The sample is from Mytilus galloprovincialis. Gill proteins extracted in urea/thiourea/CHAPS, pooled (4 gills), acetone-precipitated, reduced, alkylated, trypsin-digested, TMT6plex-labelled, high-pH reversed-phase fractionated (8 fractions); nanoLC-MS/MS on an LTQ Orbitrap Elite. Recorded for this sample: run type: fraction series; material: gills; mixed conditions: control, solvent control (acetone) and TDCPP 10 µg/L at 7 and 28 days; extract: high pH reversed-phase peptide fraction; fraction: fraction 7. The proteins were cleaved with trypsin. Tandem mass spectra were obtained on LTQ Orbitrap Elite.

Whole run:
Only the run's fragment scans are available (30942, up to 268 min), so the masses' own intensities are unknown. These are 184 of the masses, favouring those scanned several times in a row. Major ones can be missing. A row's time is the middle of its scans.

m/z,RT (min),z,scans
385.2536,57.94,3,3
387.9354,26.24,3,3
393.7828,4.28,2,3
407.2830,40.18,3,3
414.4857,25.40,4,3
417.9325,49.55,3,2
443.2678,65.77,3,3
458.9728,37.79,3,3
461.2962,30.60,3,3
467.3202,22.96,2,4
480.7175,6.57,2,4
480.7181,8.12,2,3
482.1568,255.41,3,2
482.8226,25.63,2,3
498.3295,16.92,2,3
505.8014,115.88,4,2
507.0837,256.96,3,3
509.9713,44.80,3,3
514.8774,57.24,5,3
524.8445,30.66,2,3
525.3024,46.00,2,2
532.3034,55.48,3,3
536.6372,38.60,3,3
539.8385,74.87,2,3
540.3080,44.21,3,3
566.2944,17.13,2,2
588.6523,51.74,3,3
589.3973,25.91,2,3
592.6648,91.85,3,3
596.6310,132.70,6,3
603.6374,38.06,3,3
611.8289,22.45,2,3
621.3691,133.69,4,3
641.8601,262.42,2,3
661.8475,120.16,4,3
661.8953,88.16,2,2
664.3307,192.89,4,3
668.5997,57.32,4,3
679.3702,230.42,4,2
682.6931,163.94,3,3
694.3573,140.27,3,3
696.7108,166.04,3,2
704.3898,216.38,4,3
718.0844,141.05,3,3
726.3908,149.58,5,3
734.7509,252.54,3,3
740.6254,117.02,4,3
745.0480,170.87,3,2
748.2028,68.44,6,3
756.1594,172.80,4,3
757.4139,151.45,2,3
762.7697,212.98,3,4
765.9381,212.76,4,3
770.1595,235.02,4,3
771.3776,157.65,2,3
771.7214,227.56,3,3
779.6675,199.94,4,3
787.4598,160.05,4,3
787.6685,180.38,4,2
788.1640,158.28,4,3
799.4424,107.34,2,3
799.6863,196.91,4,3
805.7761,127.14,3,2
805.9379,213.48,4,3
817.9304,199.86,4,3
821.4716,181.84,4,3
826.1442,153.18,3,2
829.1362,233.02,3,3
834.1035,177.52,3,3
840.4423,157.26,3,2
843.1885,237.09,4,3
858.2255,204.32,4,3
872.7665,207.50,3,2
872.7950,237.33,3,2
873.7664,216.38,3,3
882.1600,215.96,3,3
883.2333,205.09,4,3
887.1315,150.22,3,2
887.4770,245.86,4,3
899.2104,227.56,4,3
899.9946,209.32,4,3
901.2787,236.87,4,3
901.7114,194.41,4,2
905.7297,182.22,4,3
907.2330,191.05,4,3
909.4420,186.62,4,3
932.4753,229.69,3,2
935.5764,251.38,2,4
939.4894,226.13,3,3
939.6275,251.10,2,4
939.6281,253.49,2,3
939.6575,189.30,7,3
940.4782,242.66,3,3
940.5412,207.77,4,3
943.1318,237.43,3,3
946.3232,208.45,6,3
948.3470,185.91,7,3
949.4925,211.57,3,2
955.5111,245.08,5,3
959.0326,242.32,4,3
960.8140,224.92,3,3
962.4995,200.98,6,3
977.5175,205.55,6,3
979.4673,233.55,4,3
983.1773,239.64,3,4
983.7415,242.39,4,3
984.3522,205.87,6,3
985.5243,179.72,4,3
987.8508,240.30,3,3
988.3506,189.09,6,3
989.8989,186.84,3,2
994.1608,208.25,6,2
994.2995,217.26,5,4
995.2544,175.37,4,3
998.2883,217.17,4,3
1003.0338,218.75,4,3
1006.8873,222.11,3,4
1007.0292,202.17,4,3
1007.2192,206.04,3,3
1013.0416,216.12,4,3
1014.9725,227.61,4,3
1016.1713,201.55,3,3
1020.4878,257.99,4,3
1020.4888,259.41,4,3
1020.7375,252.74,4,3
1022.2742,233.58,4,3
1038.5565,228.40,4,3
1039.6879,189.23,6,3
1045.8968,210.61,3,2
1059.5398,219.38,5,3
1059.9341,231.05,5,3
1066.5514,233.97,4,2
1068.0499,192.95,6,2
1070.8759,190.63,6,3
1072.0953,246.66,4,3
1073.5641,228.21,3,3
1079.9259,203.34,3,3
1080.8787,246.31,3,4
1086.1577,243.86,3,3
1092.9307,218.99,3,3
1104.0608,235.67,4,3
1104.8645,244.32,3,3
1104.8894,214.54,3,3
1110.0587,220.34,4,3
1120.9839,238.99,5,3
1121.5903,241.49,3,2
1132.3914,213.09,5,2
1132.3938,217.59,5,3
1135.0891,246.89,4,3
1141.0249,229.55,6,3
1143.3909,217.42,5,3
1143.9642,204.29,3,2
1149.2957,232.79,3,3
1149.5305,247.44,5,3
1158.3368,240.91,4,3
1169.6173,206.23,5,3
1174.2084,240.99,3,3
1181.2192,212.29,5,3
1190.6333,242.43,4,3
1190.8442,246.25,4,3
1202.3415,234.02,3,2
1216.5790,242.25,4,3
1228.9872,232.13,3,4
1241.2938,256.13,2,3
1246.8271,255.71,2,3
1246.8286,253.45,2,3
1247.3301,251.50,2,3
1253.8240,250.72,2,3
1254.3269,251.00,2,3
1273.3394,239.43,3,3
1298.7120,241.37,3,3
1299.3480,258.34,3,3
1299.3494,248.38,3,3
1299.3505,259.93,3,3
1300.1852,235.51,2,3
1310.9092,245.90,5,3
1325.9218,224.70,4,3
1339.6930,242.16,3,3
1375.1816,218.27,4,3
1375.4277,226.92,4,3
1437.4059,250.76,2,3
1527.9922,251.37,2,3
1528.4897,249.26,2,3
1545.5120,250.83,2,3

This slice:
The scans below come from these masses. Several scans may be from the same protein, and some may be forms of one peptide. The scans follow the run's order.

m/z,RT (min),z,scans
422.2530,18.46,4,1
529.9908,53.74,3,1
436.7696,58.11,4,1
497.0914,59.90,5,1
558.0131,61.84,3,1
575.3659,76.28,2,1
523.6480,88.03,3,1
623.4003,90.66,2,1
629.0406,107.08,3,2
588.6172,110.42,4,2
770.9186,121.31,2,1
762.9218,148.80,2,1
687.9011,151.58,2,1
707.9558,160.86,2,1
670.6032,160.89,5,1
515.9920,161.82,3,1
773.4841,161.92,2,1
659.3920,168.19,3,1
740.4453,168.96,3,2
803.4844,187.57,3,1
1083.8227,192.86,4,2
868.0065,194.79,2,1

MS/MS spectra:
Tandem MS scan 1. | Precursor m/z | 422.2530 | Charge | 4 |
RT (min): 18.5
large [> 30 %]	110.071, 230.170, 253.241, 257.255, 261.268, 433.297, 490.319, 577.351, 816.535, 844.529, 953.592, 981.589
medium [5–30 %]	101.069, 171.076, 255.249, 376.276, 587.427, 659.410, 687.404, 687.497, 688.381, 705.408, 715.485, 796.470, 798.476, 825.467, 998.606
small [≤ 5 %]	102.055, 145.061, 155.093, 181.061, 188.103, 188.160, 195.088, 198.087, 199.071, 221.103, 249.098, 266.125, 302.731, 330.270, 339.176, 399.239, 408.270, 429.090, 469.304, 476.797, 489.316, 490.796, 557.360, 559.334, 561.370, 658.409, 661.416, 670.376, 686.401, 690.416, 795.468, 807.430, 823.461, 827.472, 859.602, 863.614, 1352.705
Proposed peptide: [+229.1629]-K[+229.1629]QEHQSGGK[+229.1629]
Chance of being right: 0.99
Other possibilities: none found
Fragment ions:
- imm E, 102.055
- imm H, 110.071
- internal SG, 145.061
- whole tag, 230.170
- internal HQ, 266.125
- y1, 376.276
- y2, 433.297
- y3, 490.319
- y4-H2O, 559.334
- y4, 577.351
- b1, 587.427
- y5-H2O, 687.404
- a2, 687.497
- y5-NH3, 688.381
- y5, 705.408
- b2, 715.485
- a3, 816.535
- b3, 844.529
- a4, 953.592
- b4, 981.589

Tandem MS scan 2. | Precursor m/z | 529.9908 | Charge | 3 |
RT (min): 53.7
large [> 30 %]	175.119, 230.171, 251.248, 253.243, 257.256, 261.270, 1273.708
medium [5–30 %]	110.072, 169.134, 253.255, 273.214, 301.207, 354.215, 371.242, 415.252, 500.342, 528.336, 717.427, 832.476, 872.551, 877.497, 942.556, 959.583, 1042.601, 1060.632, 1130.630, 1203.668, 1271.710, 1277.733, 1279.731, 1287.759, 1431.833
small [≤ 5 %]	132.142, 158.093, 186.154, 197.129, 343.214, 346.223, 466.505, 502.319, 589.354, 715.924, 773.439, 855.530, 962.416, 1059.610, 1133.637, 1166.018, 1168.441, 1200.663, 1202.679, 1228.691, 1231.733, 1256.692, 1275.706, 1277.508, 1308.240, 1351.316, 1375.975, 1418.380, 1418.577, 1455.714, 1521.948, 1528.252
Proposed peptide: [+229.1629]-AGGITSGSK[+229.1629]PVR
Chance of being right: 0.99
Other possibilities: none found
Fragment ions:
- y1-NH3, 158.093
- y1, 175.119
- whole tag, 230.171
- a1, 273.214
- b1, 301.207
- y3-NH3, 354.215
- y3, 371.242
- b3, 415.252
- a4, 500.342
- internal GSK[+229.1629], 502.319
- b4, 528.336
- internal SGSK[+229.1629], 589.354
- b7, 773.439
- y6-NH3, 855.530
- y6, 872.551
- y7-NH3, 942.556
- y7, 959.583
- y8, 1060.632
- y11, 1287.759

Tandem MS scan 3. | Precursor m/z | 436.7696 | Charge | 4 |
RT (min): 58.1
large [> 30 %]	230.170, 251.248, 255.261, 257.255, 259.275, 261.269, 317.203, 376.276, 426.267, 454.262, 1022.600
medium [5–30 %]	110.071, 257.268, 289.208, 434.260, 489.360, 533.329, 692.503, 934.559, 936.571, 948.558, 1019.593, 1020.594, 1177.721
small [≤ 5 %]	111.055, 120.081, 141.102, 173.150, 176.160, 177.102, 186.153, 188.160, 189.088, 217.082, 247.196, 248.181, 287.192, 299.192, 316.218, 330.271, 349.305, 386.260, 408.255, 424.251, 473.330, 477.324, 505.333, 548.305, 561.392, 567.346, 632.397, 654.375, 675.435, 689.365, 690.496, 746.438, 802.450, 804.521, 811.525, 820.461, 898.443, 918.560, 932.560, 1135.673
Proposed peptide: [+229.1629]-SHISEDK[+229.1629]LK[+229.1629]
Chance of being right: 0.99
Other possibilities: none found
Fragment ions:
- imm H, 110.071
- whole tag, 230.170
- a1, 289.208
- b1, 317.203
- y1, 376.276
- a2, 426.267
- b2, 454.262
- y2, 489.360
- b3, 567.346
- b4, 654.375
- internal SEDK[+229.1629], 689.365
- b6, 898.443
- y6, 1177.721

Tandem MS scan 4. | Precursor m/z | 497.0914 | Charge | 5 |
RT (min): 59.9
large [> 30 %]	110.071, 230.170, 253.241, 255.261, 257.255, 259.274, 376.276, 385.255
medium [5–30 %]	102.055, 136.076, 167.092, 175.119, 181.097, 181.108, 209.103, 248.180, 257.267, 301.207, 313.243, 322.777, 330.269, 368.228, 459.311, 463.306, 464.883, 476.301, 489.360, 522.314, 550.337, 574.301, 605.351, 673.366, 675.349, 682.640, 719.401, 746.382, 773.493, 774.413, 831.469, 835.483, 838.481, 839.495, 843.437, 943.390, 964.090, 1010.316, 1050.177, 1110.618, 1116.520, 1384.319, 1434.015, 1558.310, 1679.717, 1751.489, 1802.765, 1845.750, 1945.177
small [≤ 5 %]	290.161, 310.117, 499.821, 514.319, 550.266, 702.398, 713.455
Proposed peptide: HAVSEGTK[+229.1629]AVTK[+229.1629]YTSSK[+229.1629]
Chance of being right: 0.85
Other possibilities: none found
Fragment ions:
- imm E, 102.055
- imm H, 110.071
- imm Y, 136.076
- a2, 181.108
- b2, 209.103
- whole tag, 230.170
- b3-H2O, 290.161
- y1, 376.276
- y2, 463.306
- y3, 550.337
- b10²⁺, 605.351
- b9, 1110.618

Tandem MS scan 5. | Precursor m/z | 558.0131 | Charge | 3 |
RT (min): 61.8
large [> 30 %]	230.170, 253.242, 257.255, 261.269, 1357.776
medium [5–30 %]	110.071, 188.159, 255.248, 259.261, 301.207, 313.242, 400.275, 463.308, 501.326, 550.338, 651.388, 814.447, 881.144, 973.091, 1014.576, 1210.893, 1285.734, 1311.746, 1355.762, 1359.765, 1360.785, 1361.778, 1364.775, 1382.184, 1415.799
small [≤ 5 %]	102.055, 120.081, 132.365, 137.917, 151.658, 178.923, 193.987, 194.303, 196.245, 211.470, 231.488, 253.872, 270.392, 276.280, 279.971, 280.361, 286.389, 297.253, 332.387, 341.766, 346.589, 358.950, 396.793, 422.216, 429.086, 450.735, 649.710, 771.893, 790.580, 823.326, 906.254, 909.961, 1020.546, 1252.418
Relative to scan 4, this peptide measures about 809.40 Da lighter. Shared peaks include scan 4's y2 and y3. Shifted by that mass: scan 4's b9 to 301.207 (b1 here).
Proposed peptide: [+229.1629]-AVTK[+229.1629]YTSSK[+229.1629]
Chance of being right: 0.90
Other possibilities: none found
Fragment ions:
- whole tag, 230.170
- b1, 301.207
- b2, 400.275
- y2, 463.308
- b3, 501.326
- y3, 550.338
- y4, 651.388
- y5, 814.447

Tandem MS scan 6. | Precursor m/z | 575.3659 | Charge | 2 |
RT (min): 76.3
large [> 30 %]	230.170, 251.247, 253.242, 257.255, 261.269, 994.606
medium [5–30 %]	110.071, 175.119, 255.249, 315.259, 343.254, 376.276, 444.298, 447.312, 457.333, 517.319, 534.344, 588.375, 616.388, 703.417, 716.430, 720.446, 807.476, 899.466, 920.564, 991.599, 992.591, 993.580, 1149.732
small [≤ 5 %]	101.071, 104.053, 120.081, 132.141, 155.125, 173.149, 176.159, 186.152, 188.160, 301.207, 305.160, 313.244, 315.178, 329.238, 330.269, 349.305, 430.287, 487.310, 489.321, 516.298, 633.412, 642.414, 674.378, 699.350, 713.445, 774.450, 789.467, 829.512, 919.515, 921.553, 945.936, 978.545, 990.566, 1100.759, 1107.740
Proposed peptide: [+229.1629]-LSSVSAK[+229.1629]
Chance of being right: 0.90
Other possibilities: none found
Fragment ions:
- whole tag, 230.170
- a1, 315.259
- b1, 343.254
- y1, 376.276
- b2, 430.287
- y2, 447.312
- a3, 489.321
- b3, 517.319
- y3, 534.344
- b4, 616.388
- y4, 633.412
- b5, 703.417
- y5, 720.446
- b6, 774.450
- y6-H2O, 789.467
- y6, 807.476

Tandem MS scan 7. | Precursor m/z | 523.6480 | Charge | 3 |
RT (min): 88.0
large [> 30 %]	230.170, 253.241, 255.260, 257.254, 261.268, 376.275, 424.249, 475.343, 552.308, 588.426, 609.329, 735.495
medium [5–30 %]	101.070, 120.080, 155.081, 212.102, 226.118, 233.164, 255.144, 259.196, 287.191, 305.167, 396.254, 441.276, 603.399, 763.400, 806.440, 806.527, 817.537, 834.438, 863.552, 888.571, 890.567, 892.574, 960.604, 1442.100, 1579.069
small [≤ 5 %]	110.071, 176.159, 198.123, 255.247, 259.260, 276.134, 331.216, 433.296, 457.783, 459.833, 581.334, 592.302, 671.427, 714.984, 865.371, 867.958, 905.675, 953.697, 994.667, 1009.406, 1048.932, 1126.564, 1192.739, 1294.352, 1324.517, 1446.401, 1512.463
Proposed peptide: [+229.1629]-GHQGPGAFLVK[+229.1629]
Chance of being right: 0.99
Other possibilities: none found
Fragment ions:
- imm Q, 101.070
- imm H, 110.071
- imm F, 120.080
- internal GP, 155.081
- internal GPG, 212.102
- internal PGA, 226.118
- whole tag, 230.170
- a1, 259.196
- internal GAF, 276.134
- b1, 287.191
- b4²⁺, 305.167
- y1, 376.275
- a2, 396.254
- b2, 424.249
- y2, 475.343
- b3, 552.308
- a4, 581.334
- y3, 588.426
- b4-NH3, 592.302
- b4, 609.329
- y4, 735.495
- b6, 763.400
- a7, 806.440
- y5, 806.527
- b7, 834.438
- y6, 863.552
- y7, 960.604

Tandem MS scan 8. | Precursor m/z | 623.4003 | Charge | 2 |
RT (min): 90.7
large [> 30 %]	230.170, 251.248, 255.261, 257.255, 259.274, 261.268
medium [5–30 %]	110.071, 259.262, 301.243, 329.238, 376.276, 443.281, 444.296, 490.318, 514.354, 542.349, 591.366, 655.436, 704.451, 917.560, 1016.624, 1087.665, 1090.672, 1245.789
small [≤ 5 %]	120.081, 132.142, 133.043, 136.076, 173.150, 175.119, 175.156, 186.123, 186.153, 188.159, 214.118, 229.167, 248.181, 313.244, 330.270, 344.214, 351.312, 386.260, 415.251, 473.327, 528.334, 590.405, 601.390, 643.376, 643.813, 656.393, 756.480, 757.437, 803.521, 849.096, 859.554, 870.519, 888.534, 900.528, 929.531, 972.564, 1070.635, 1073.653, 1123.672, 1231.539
Proposed peptide: [+229.1629]-VNVITNK[+229.1629]
Chance of being right: 0.99
Other possibilities: none found
Fragment ions:
- whole tag, 230.170
- a1, 301.243
- b1, 329.238
- y4-NH3²⁺, 344.214
- y1, 376.276
- b2, 443.281
- y2, 490.318
- a3, 514.354
- b3, 542.349
- y3, 591.366
- b4, 655.436
- y4, 704.451
- b5, 756.480
- y5, 803.521
- b6, 870.519
- y6-NH3, 900.528
- y6, 917.560
- precursor, 1245.789

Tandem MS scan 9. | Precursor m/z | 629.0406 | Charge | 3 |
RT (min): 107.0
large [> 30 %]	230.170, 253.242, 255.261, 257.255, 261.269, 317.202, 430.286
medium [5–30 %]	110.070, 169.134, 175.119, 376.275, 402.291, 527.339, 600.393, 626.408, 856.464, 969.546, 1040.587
Proposed peptide: [+229.1629]-SIPVTTAIESGRVVAR
Chance of being right: 0.90
Other possibilities: none found
Fragment ions:
- y1, 175.119
- whole tag, 230.170
- b1, 317.202
- a2, 402.291
- b2, 430.286
- b3, 527.339
- y5, 600.393
- b4, 626.408
- y8-NH3, 856.464
- y9-NH3, 969.546
- y10-NH3, 1040.587

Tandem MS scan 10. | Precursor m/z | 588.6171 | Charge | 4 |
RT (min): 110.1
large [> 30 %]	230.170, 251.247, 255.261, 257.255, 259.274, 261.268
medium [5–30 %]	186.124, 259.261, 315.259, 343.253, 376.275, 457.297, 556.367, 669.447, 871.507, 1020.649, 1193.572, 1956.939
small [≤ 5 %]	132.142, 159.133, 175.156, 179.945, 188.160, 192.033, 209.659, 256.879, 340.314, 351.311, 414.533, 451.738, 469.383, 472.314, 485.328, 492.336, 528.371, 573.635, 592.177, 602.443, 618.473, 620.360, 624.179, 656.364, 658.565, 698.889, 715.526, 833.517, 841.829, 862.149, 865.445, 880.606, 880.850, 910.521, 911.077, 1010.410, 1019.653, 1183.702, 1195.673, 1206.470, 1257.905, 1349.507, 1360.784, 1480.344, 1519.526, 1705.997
Proposed peptide: [+229.1629]-INVISDK[+229.1629]NEFK[+229.1629]K[+229.1629]
Chance of being right: 0.90
Other possibilities: none found
Fragment ions:
- whole tag, 230.170
- a1, 315.259
- b1, 343.253
- y1, 376.275
- b2, 457.297
- a3, 528.371
- b3, 556.367
- b4, 669.447
- y2-H2O, 715.526
- b6, 871.507
- y3, 880.606

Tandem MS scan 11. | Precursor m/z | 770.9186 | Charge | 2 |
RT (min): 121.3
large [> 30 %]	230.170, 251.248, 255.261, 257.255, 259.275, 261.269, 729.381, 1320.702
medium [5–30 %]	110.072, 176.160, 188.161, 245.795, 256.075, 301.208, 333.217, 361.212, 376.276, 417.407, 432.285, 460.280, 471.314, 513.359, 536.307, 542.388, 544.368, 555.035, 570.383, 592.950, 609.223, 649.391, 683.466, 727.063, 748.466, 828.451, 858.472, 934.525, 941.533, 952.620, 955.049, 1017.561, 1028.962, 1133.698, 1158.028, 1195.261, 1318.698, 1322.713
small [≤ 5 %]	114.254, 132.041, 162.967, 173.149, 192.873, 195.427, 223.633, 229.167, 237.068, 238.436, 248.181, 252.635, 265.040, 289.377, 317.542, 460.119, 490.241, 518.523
Proposed peptide: [+229.1629]-MVM[+15.9949]ADVLC[+57.0215]K[+229.1629]
Chance of being right: 0.90
Other possibilities: none found
Fragment ions:
- whole tag, 230.170
- a1, 333.217
- b1, 361.212
- y1, 376.276
- a2, 432.285
- b2, 460.280
- y2, 536.307
- y3, 649.391
- b5-CH4SO, 729.381
- y4, 748.466
- b6-CH4SO, 828.451
- y6, 934.525
- b7-CH4SO, 941.533
- y7-CH4SO, 1017.561
Likely co-fragmented peptide: [+229.1629]-ALGVLPGC[+57.0215]PAK[+229.1629], 2+, precursor 770.97. Ions: b3 471.314, y3 544.368, b4 570.383, b5 683.466, y6 858.472

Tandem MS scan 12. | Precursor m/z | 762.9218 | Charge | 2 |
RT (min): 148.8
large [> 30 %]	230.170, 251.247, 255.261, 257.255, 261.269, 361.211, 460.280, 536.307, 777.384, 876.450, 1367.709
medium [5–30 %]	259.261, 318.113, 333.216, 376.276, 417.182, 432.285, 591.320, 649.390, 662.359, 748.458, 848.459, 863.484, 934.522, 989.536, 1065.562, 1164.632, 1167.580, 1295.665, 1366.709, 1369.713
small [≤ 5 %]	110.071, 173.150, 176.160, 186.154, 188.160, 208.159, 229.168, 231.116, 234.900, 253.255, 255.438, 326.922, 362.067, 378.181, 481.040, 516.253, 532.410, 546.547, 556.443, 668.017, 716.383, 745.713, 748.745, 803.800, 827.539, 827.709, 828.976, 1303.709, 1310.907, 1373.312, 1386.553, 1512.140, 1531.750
Against scan 11, the neutral mass is about 15.99 Da lighter. The peaks in common include that scan's b1, b2, y1, y2, y3, y4 and y6.
Proposed peptide: [+229.1629]-MVMADVLC[+57.0215]K[+229.1629]
Chance of being right: 0.99
Other possibilities: none found
Fragment ions:
- whole tag, 230.170
- internal MAD, 318.113
- a1, 333.216
- b1, 361.211
- y1, 376.276
- internal VMAD, 417.182
- a2, 432.285
- b2, 460.280
- y2, 536.307
- b3, 591.320
- y3, 649.390
- b4, 662.359
- y4, 748.458
- b5, 777.384
- a6, 848.459
- y5, 863.484
- b6, 876.450
- y6, 934.522
- b7, 989.536
- y7, 1065.562
- y8, 1164.632

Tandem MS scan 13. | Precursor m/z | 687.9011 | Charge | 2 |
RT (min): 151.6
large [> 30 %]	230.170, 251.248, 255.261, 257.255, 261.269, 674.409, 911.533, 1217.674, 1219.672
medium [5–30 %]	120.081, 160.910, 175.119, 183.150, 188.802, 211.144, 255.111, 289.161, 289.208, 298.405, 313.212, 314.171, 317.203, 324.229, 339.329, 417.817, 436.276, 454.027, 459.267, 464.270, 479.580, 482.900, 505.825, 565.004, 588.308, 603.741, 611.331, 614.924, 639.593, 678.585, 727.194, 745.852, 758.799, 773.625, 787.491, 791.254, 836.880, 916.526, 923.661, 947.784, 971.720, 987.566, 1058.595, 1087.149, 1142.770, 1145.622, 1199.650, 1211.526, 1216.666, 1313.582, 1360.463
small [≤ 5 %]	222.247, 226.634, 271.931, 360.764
Proposed peptide: [+229.1629]-SFPLLEAVNR
Chance of being right: 0.99
Other possibilities: none found
Fragment ions:
- imm F, 120.081
- y1, 175.119
- whole tag, 230.170
- y2, 289.161
- a1, 289.208
- internal LEA, 314.171
- b1, 317.203
- internal PLL, 324.229
- a2, 436.276
- y4, 459.267
- b2, 464.270
- y5, 588.308
- b4, 674.409
- b5, 787.491
- y8, 911.533
- b6, 916.526
- b7, 987.566
- y9, 1058.595

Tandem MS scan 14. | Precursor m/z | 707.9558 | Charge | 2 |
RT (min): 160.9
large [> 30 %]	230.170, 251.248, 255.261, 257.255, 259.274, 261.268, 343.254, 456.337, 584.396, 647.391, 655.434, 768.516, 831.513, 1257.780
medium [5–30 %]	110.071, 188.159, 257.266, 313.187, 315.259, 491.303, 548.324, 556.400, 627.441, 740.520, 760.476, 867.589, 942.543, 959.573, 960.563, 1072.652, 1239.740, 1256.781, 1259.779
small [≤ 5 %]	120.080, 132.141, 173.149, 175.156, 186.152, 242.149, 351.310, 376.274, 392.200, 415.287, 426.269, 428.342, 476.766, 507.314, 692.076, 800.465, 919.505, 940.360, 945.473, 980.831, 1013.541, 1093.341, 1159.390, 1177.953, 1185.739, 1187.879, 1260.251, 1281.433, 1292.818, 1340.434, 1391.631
Proposed peptide: [+229.1629]-LLQAIVGK[+229.1629]D
Chance of being right: 0.99
Other possibilities: none found
Fragment ions:
- whole tag, 230.170
- internal LQA, 313.187
- a1, 315.259
- b1, 343.254
- internal LQAI, 426.269
- a2, 428.342
- b2, 456.337
- y2, 491.303
- y3, 548.324
- a3, 556.400
- b3, 584.396
- a4, 627.441
- y4, 647.391
- b4, 655.434
- a5, 740.520
- y5, 760.476
- b5, 768.516
- y6, 831.513
- b6, 867.589
- y7-NH3, 942.543
- y7, 959.573
- y8, 1072.652

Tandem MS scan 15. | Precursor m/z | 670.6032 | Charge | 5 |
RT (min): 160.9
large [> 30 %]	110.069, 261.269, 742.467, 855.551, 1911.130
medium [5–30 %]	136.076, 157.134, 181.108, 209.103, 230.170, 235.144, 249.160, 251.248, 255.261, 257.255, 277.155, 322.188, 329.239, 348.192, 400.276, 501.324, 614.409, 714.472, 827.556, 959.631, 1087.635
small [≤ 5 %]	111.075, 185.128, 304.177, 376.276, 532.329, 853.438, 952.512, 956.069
Proposed peptide: [+229.1629]-VATLGALHALYVPLEIREDVPEK[+229.1629]K[+229.1629]
Chance of being right: 0.90
Other possibilities: none found
Fragment ions:
- imm Y, 136.076
- internal AL-CO, 157.134
- internal HA-CO, 181.108
- internal AL, 185.128
- internal HA, 209.103
- whole tag, 230.170
- internal LY-CO, 249.160
- internal LY, 277.155
- internal ALH, 322.188
- b1, 329.239
- internal ALY, 348.192
- y1, 376.276
- b2, 400.276
- b3, 501.324
- b9²⁺, 532.329
- b4, 614.409
- a6, 714.472
- b6, 742.467
- a7, 827.556
- b7, 855.551
- y12²⁺, 956.069
- y4, 959.631
- y12, 1911.130

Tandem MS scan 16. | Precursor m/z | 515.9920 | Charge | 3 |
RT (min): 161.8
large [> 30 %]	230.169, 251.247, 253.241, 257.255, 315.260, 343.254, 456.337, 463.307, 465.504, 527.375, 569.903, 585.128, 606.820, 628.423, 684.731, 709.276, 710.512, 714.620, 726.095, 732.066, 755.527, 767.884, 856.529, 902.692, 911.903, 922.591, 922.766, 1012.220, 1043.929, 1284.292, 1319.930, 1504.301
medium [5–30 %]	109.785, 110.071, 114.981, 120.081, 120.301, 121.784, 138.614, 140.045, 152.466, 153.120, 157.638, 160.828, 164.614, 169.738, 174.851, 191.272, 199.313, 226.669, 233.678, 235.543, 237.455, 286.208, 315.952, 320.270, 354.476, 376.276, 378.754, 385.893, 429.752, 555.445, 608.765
Proposed peptide: [+229.1629]-LLATIDNLSK[+229.1629]
Chance of being right: 0.99
Other possibilities: none found
Fragment ions:
- whole tag, 230.169
- a1, 315.260
- b1, 343.254
- y1, 376.276
- b2, 456.337
- y2, 463.307
- b3, 527.375
- b4, 628.423
- b6, 856.529

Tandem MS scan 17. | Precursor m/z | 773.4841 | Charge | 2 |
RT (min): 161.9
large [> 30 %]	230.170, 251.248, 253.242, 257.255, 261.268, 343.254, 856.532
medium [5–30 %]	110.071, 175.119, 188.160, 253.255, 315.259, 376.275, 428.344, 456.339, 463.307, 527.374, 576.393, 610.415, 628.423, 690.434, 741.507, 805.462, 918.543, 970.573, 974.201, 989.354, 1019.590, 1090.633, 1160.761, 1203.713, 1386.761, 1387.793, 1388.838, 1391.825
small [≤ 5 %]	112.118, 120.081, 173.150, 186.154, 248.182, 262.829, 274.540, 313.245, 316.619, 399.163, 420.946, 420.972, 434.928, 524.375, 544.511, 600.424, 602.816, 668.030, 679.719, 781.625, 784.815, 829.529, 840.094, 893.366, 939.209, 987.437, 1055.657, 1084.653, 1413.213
The same neutral mass as scan 16, at another charge and at about the same time. Recurring here: scan 16's b1, b2, b3, b4, b6, y1 and y2.
Proposed peptide: [+229.1629]-LLATIDNLSK[+229.1629]
Chance of being right: 0.99
Other possibilities: none found
Fragment ions:
- whole tag, 230.170
- a1, 315.259
- b1, 343.254
- y1, 376.275
- a2, 428.344
- b2, 456.339
- y2, 463.307
- b3, 527.374
- y3, 576.393
- a4, 600.424
- b4-H2O, 610.415
- b4, 628.423
- y4, 690.434
- b5, 741.507
- y5, 805.462
- b6, 856.532
- y6, 918.543
- b7, 970.573
- y7, 1019.590
- y8, 1090.633
- y9, 1203.713

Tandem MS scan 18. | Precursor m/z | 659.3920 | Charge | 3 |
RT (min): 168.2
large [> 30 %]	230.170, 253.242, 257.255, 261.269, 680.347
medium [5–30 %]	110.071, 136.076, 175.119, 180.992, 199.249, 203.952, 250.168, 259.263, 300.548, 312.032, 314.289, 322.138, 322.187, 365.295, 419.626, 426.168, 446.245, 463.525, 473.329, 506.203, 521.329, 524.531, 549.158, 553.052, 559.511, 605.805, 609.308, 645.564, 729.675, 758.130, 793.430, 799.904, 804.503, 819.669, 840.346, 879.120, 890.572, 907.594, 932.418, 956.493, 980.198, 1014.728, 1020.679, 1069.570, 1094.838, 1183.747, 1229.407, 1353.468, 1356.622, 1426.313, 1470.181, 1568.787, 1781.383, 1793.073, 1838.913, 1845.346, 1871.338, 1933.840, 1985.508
Proposed peptide: [+229.1629]-ESYAIYIYK[+229.1629]VLR
Chance of being right: 0.99
Other possibilities: none found
Fragment ions:
- imm Y, 136.076
- y1, 175.119
- whole tag, 230.170
- internal SYA, 322.138
- b2, 446.245
- b3, 609.308
- b4, 680.347
- b5, 793.430
- y5-NH3, 890.572
- y5, 907.594
- b6, 956.493
- y6, 1020.679
- b7, 1069.570
- y7, 1183.747

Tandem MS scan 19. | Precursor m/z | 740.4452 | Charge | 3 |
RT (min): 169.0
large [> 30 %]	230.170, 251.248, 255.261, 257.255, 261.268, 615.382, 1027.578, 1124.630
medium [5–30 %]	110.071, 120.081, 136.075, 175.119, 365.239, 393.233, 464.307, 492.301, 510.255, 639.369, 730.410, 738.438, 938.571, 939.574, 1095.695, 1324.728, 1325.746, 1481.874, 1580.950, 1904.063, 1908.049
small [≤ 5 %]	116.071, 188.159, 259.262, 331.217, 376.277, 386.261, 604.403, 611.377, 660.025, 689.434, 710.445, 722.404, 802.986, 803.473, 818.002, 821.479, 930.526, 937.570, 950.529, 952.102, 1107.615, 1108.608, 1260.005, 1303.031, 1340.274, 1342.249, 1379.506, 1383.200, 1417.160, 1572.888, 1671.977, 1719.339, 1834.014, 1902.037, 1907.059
Proposed peptide: [+229.1629]-YVFVK[+229.1629]PPSIDVLVER
Chance of being right: 0.99
Other possibilities: none found
Fragment ions:
- imm F, 120.081
- imm Y, 136.075
- y1, 175.119
- whole tag, 230.170
- a1, 365.239
- b1, 393.233
- a2, 464.307
- b2, 492.301
- internal PPSID, 510.255
- internal FVK[+229.1629], 604.403
- a3, 611.377
- y5, 615.382
- b3, 639.369
- a4, 710.445
- y6, 730.410
- b4, 738.438
- y8, 930.526
- y9, 1027.578
- b5, 1095.695
- y10, 1124.630
- y11, 1481.874
- y12, 1580.950

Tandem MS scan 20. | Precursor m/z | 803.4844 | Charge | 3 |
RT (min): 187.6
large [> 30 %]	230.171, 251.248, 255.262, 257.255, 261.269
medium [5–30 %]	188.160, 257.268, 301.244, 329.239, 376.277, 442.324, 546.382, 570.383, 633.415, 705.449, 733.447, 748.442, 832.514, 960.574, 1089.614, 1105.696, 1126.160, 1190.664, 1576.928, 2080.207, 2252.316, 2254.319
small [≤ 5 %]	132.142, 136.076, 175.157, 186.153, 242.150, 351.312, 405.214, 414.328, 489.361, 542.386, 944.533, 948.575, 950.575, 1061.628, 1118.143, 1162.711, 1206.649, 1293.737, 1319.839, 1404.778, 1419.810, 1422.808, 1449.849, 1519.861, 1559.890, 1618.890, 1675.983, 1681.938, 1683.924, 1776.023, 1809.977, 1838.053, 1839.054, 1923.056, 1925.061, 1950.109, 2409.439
Proposed peptide: [+229.1629]-VLQYVQETLK[+229.1629]DSGIK[+229.1629]
Chance of being right: 0.99
Other possibilities: none found
Fragment ions:
- imm Y, 136.076
- whole tag, 230.171
- a1, 301.244
- b1, 329.239
- y1, 376.277
- internal LQY, 405.214
- a2, 414.328
- b2, 442.324
- y2, 489.361
- a3, 542.386
- y3, 546.382
- b3, 570.383
- y4, 633.415
- a4, 705.449
- b4, 733.447
- y5, 748.442
- b5, 832.514
- b6, 960.574
- a7, 1061.628
- b7, 1089.614
- y6, 1105.696
- b8, 1190.664
- y8, 1319.839
- y10, 1576.928
- b11, 1776.023
- y12, 1839.054
- y13-NH3, 1950.109
- y14, 2080.207

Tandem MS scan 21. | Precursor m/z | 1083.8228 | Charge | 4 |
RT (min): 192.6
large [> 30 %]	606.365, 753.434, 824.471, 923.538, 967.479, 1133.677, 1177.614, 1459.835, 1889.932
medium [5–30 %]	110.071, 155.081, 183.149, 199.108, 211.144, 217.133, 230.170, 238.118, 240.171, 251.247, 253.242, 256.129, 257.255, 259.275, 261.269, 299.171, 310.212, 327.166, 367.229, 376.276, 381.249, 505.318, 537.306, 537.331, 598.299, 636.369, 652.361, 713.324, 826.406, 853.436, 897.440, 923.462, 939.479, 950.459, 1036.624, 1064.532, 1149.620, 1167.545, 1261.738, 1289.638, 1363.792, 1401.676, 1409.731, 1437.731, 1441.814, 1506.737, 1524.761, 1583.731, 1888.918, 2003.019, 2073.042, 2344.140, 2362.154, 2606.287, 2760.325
Proposed peptide: [+229.1629]-HGIDSNNPLPYSHLDIAGSSGPFPGIPTGAPIVAFTEK[+229.1629]
Chance of being right: 0.99
Other possibilities: none found
Fragment ions:
- imm H, 110.071
- internal GP, 155.081
- internal PL-CO, 183.149
- internal PT, 199.108
- internal PL, 211.144
- whole tag, 230.170
- internal PTG-H2O, 238.118
- internal PTG, 256.129
- internal PIV, 310.212
- internal PTGA, 327.166
- b1, 367.229
- y1, 376.276
- internal APIV, 381.249
- y2, 505.318
- internal PTGAPI, 537.306
- b3, 537.331
- internal PYSHL, 598.299
- y3, 606.365
- b4, 652.361
- internal PYSHLD, 713.324
- y4, 753.434
- y5, 824.471
- b6, 853.436
- y6, 923.538
- a7, 939.479
- b7-NH3, 950.459
- b7, 967.479
- y7, 1036.624
- b8, 1064.532
- y8, 1133.677
- a9, 1149.620
- b9, 1177.614
- y10, 1261.738
- a11, 1409.731
- b11, 1437.731
- y12-H2O, 1441.814
- y12, 1459.835
- b12, 1524.761
- b15, 1889.932
- b16, 2003.019
- b21-H2O, 2344.140
- b21, 2362.154
- b23, 2606.287

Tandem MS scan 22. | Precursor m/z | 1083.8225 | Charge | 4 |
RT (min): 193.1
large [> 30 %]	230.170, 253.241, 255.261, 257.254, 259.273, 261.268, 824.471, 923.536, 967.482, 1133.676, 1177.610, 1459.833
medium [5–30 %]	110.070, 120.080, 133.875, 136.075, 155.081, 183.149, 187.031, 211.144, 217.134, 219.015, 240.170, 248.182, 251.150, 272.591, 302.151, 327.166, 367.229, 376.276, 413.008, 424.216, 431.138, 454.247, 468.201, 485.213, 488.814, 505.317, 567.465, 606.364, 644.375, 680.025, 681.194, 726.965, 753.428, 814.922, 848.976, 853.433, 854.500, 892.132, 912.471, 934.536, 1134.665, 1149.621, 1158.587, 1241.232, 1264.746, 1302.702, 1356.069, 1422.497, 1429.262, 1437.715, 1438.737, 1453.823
The same precursor as scan 21 and at about the same time. Shared peaks include that scan's y1, y2, y3, y4, y5, y6, y8 and y12.
Proposed peptide: [+229.1629]-HGIDSNNPLPYSHLDIAGSSGPFPGIPTGAPIVAFTEK[+229.1629]
Chance of being right: 0.90
Other possibilities: none found
Fragment ions:
- imm H, 110.070
- imm F, 120.080
- imm Y, 136.075
- internal GP, 155.081
- internal PL-CO, 183.149
- internal PL, 211.144
- whole tag, 230.170
- internal HL, 251.150
- internal GPF, 302.151
- internal PTGA, 327.166
- b1, 367.229
- y1, 376.276
- internal PTGAP, 424.216
- internal PYSH, 485.213
- y2, 505.317
- y3, 606.364
- y4, 753.428
- y5, 824.471
- b6, 853.433
- y6, 923.536
- b7, 967.482
- y8, 1133.676
- a9, 1149.621
- b9, 1177.610
- b11, 1437.715
- y12, 1459.833

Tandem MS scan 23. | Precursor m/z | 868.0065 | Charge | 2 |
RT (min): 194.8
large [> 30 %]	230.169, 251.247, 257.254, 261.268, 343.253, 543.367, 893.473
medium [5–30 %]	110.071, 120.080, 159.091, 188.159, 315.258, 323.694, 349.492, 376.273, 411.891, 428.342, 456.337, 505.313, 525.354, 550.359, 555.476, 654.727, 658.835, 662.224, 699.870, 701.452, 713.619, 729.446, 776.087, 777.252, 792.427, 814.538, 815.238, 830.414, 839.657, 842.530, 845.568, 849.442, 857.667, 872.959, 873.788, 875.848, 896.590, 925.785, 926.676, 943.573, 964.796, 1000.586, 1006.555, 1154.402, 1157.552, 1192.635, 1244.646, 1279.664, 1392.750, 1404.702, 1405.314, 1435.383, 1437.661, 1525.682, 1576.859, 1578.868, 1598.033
Proposed peptide: [+229.1629]-LLSWLTGTEEK[+229.1629]
Chance of being right: 0.99
Other possibilities: none found
Fragment ions:
- imm W, 159.091
- whole tag, 230.169
- a1, 315.258
- b1, 343.253
- y1, 376.273
- a2, 428.342
- b2, 456.337
- y2, 505.313
- b3-H2O, 525.354
- b3, 543.367
- a4, 701.452
- b4, 729.446
- y5, 792.427
- a5, 814.538
- b5, 842.530
- y6, 893.473
- b6, 943.573
- y7, 1006.555
- y8, 1192.635
- y9, 1279.664
- y10, 1392.750

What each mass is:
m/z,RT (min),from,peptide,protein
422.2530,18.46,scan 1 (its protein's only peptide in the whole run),[+229.1629]-K[+229.1629]QEHQSGGK[+229.1629],PH domain-containing protein (A0A8B6EVN7) (rests on one peptide)
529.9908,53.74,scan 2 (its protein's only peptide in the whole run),[+229.1629]-AGGITSGSK[+229.1629]PVR,Integrin alpha 6 (A0A8B6EP64) (rests on one peptide)
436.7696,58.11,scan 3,[+229.1629]-SHISEDK[+229.1629]LK[+229.1629],Annexin (A0A8B6D3G0)
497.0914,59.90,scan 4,HAVSEGTK[+229.1629]AVTK[+229.1629]YTSSK[+229.1629],H2B
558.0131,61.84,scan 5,[+229.1629]-AVTK[+229.1629]YTSSK[+229.1629],H2B
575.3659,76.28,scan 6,[+229.1629]-LSSVSAK[+229.1629],Dystonin (A0A8B6H9N8)
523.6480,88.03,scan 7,[+229.1629]-GHQGPGAFLVK[+229.1629],Leucyl aminopeptidase (A0A8B6EFR5)
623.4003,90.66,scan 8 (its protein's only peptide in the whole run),[+229.1629]-VNVITNK[+229.1629],Lipoxygenase homology domain-containing protein 1 (A0A8B6EAR2) (rests on one peptide)
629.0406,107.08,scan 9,[+229.1629]-SIPVTTAIESGRVVAR,Leucyl aminopeptidase (A0A8B6EFR5)
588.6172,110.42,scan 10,[+229.1629]-INVISDK[+229.1629]NEFK[+229.1629]K[+229.1629],Leucyl aminopeptidase (A0A8B6EFR5)
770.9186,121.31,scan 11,[+229.1629]-MVM[+15.9949]ADVLC[+57.0215]K[+229.1629],Leucyl aminopeptidase (A0A8B6EFR5)
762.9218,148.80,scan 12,[+229.1629]-MVMADVLC[+57.0215]K[+229.1629],Leucyl aminopeptidase (A0A8B6EFR5)
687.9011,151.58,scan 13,[+229.1629]-SFPLLEAVNR,Leucyl aminopeptidase (A0A8B6EFR5)
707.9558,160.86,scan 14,[+229.1629]-LLQAIVGK[+229.1629]D,Annexin (A0A8B6D3G0)
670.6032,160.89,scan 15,[+229.1629]-VATLGALHALYVPLEIREDVPEK[+229.1629]K[+229.1629],Leucyl aminopeptidase (A0A8B6EFR5)
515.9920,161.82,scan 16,[+229.1629]-LLATIDNLSK[+229.1629],Glycine--tRNA ligase (A0A8B6D126)
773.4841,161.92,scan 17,[+229.1629]-LLATIDNLSK[+229.1629],Glycine--tRNA ligase (A0A8B6D126)
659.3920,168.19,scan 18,[+229.1629]-ESYAIYIYK[+229.1629]VLR,H2B
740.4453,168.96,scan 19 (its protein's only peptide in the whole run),[+229.1629]-YVFVK[+229.1629]PPSIDVLVER,Guanylate kinase (A0A8B6E4G6) (rests on one peptide)
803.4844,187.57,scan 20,[+229.1629]-VLQYVQETLK[+229.1629]DSGIK[+229.1629],Leucyl aminopeptidase (A0A8B6EFR5)
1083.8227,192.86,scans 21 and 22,[+229.1629]-HGIDSNNPLPYSHLDIAGSSGPFPGIPTGAPIVAFTEK[+229.1629],Leucyl aminopeptidase (A0A8B6EFR5)
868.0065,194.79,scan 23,[+229.1629]-LLSWLTGTEEK[+229.1629],Dystonin (A0A8B6H9N8)

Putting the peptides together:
- Scans 3 and 14: 2 peptides of Annexin (MGAL_10B023205, A0A8B6D3G0). These scans cover residues 222-230 and 398-406 of its 406 residues.
- Scans 4, 5 and 18: 3 peptides of Histone H2B (H2B, Q6WV89). These scans cover residues 34-45 and 108-124 of its 124 residues.
- Scans 6 and 23: 2 peptides of Dystonin (MGAL_10B005240, A0A8B6H9N8). These scans cover residues 1965-1971 and 1982-1992 of its 5335 residues.
- Scans 7, 9, 10, 11, 12, 13, 15, 20, 21 and 22: 8 peptides of Leucyl aminopeptidase (MGAL_10B063438, A0A8B6EFR5). These scans cover residues 126-149, 168-183, 198-234, 354-362, 458-468 and 475-512 of its 518 residues.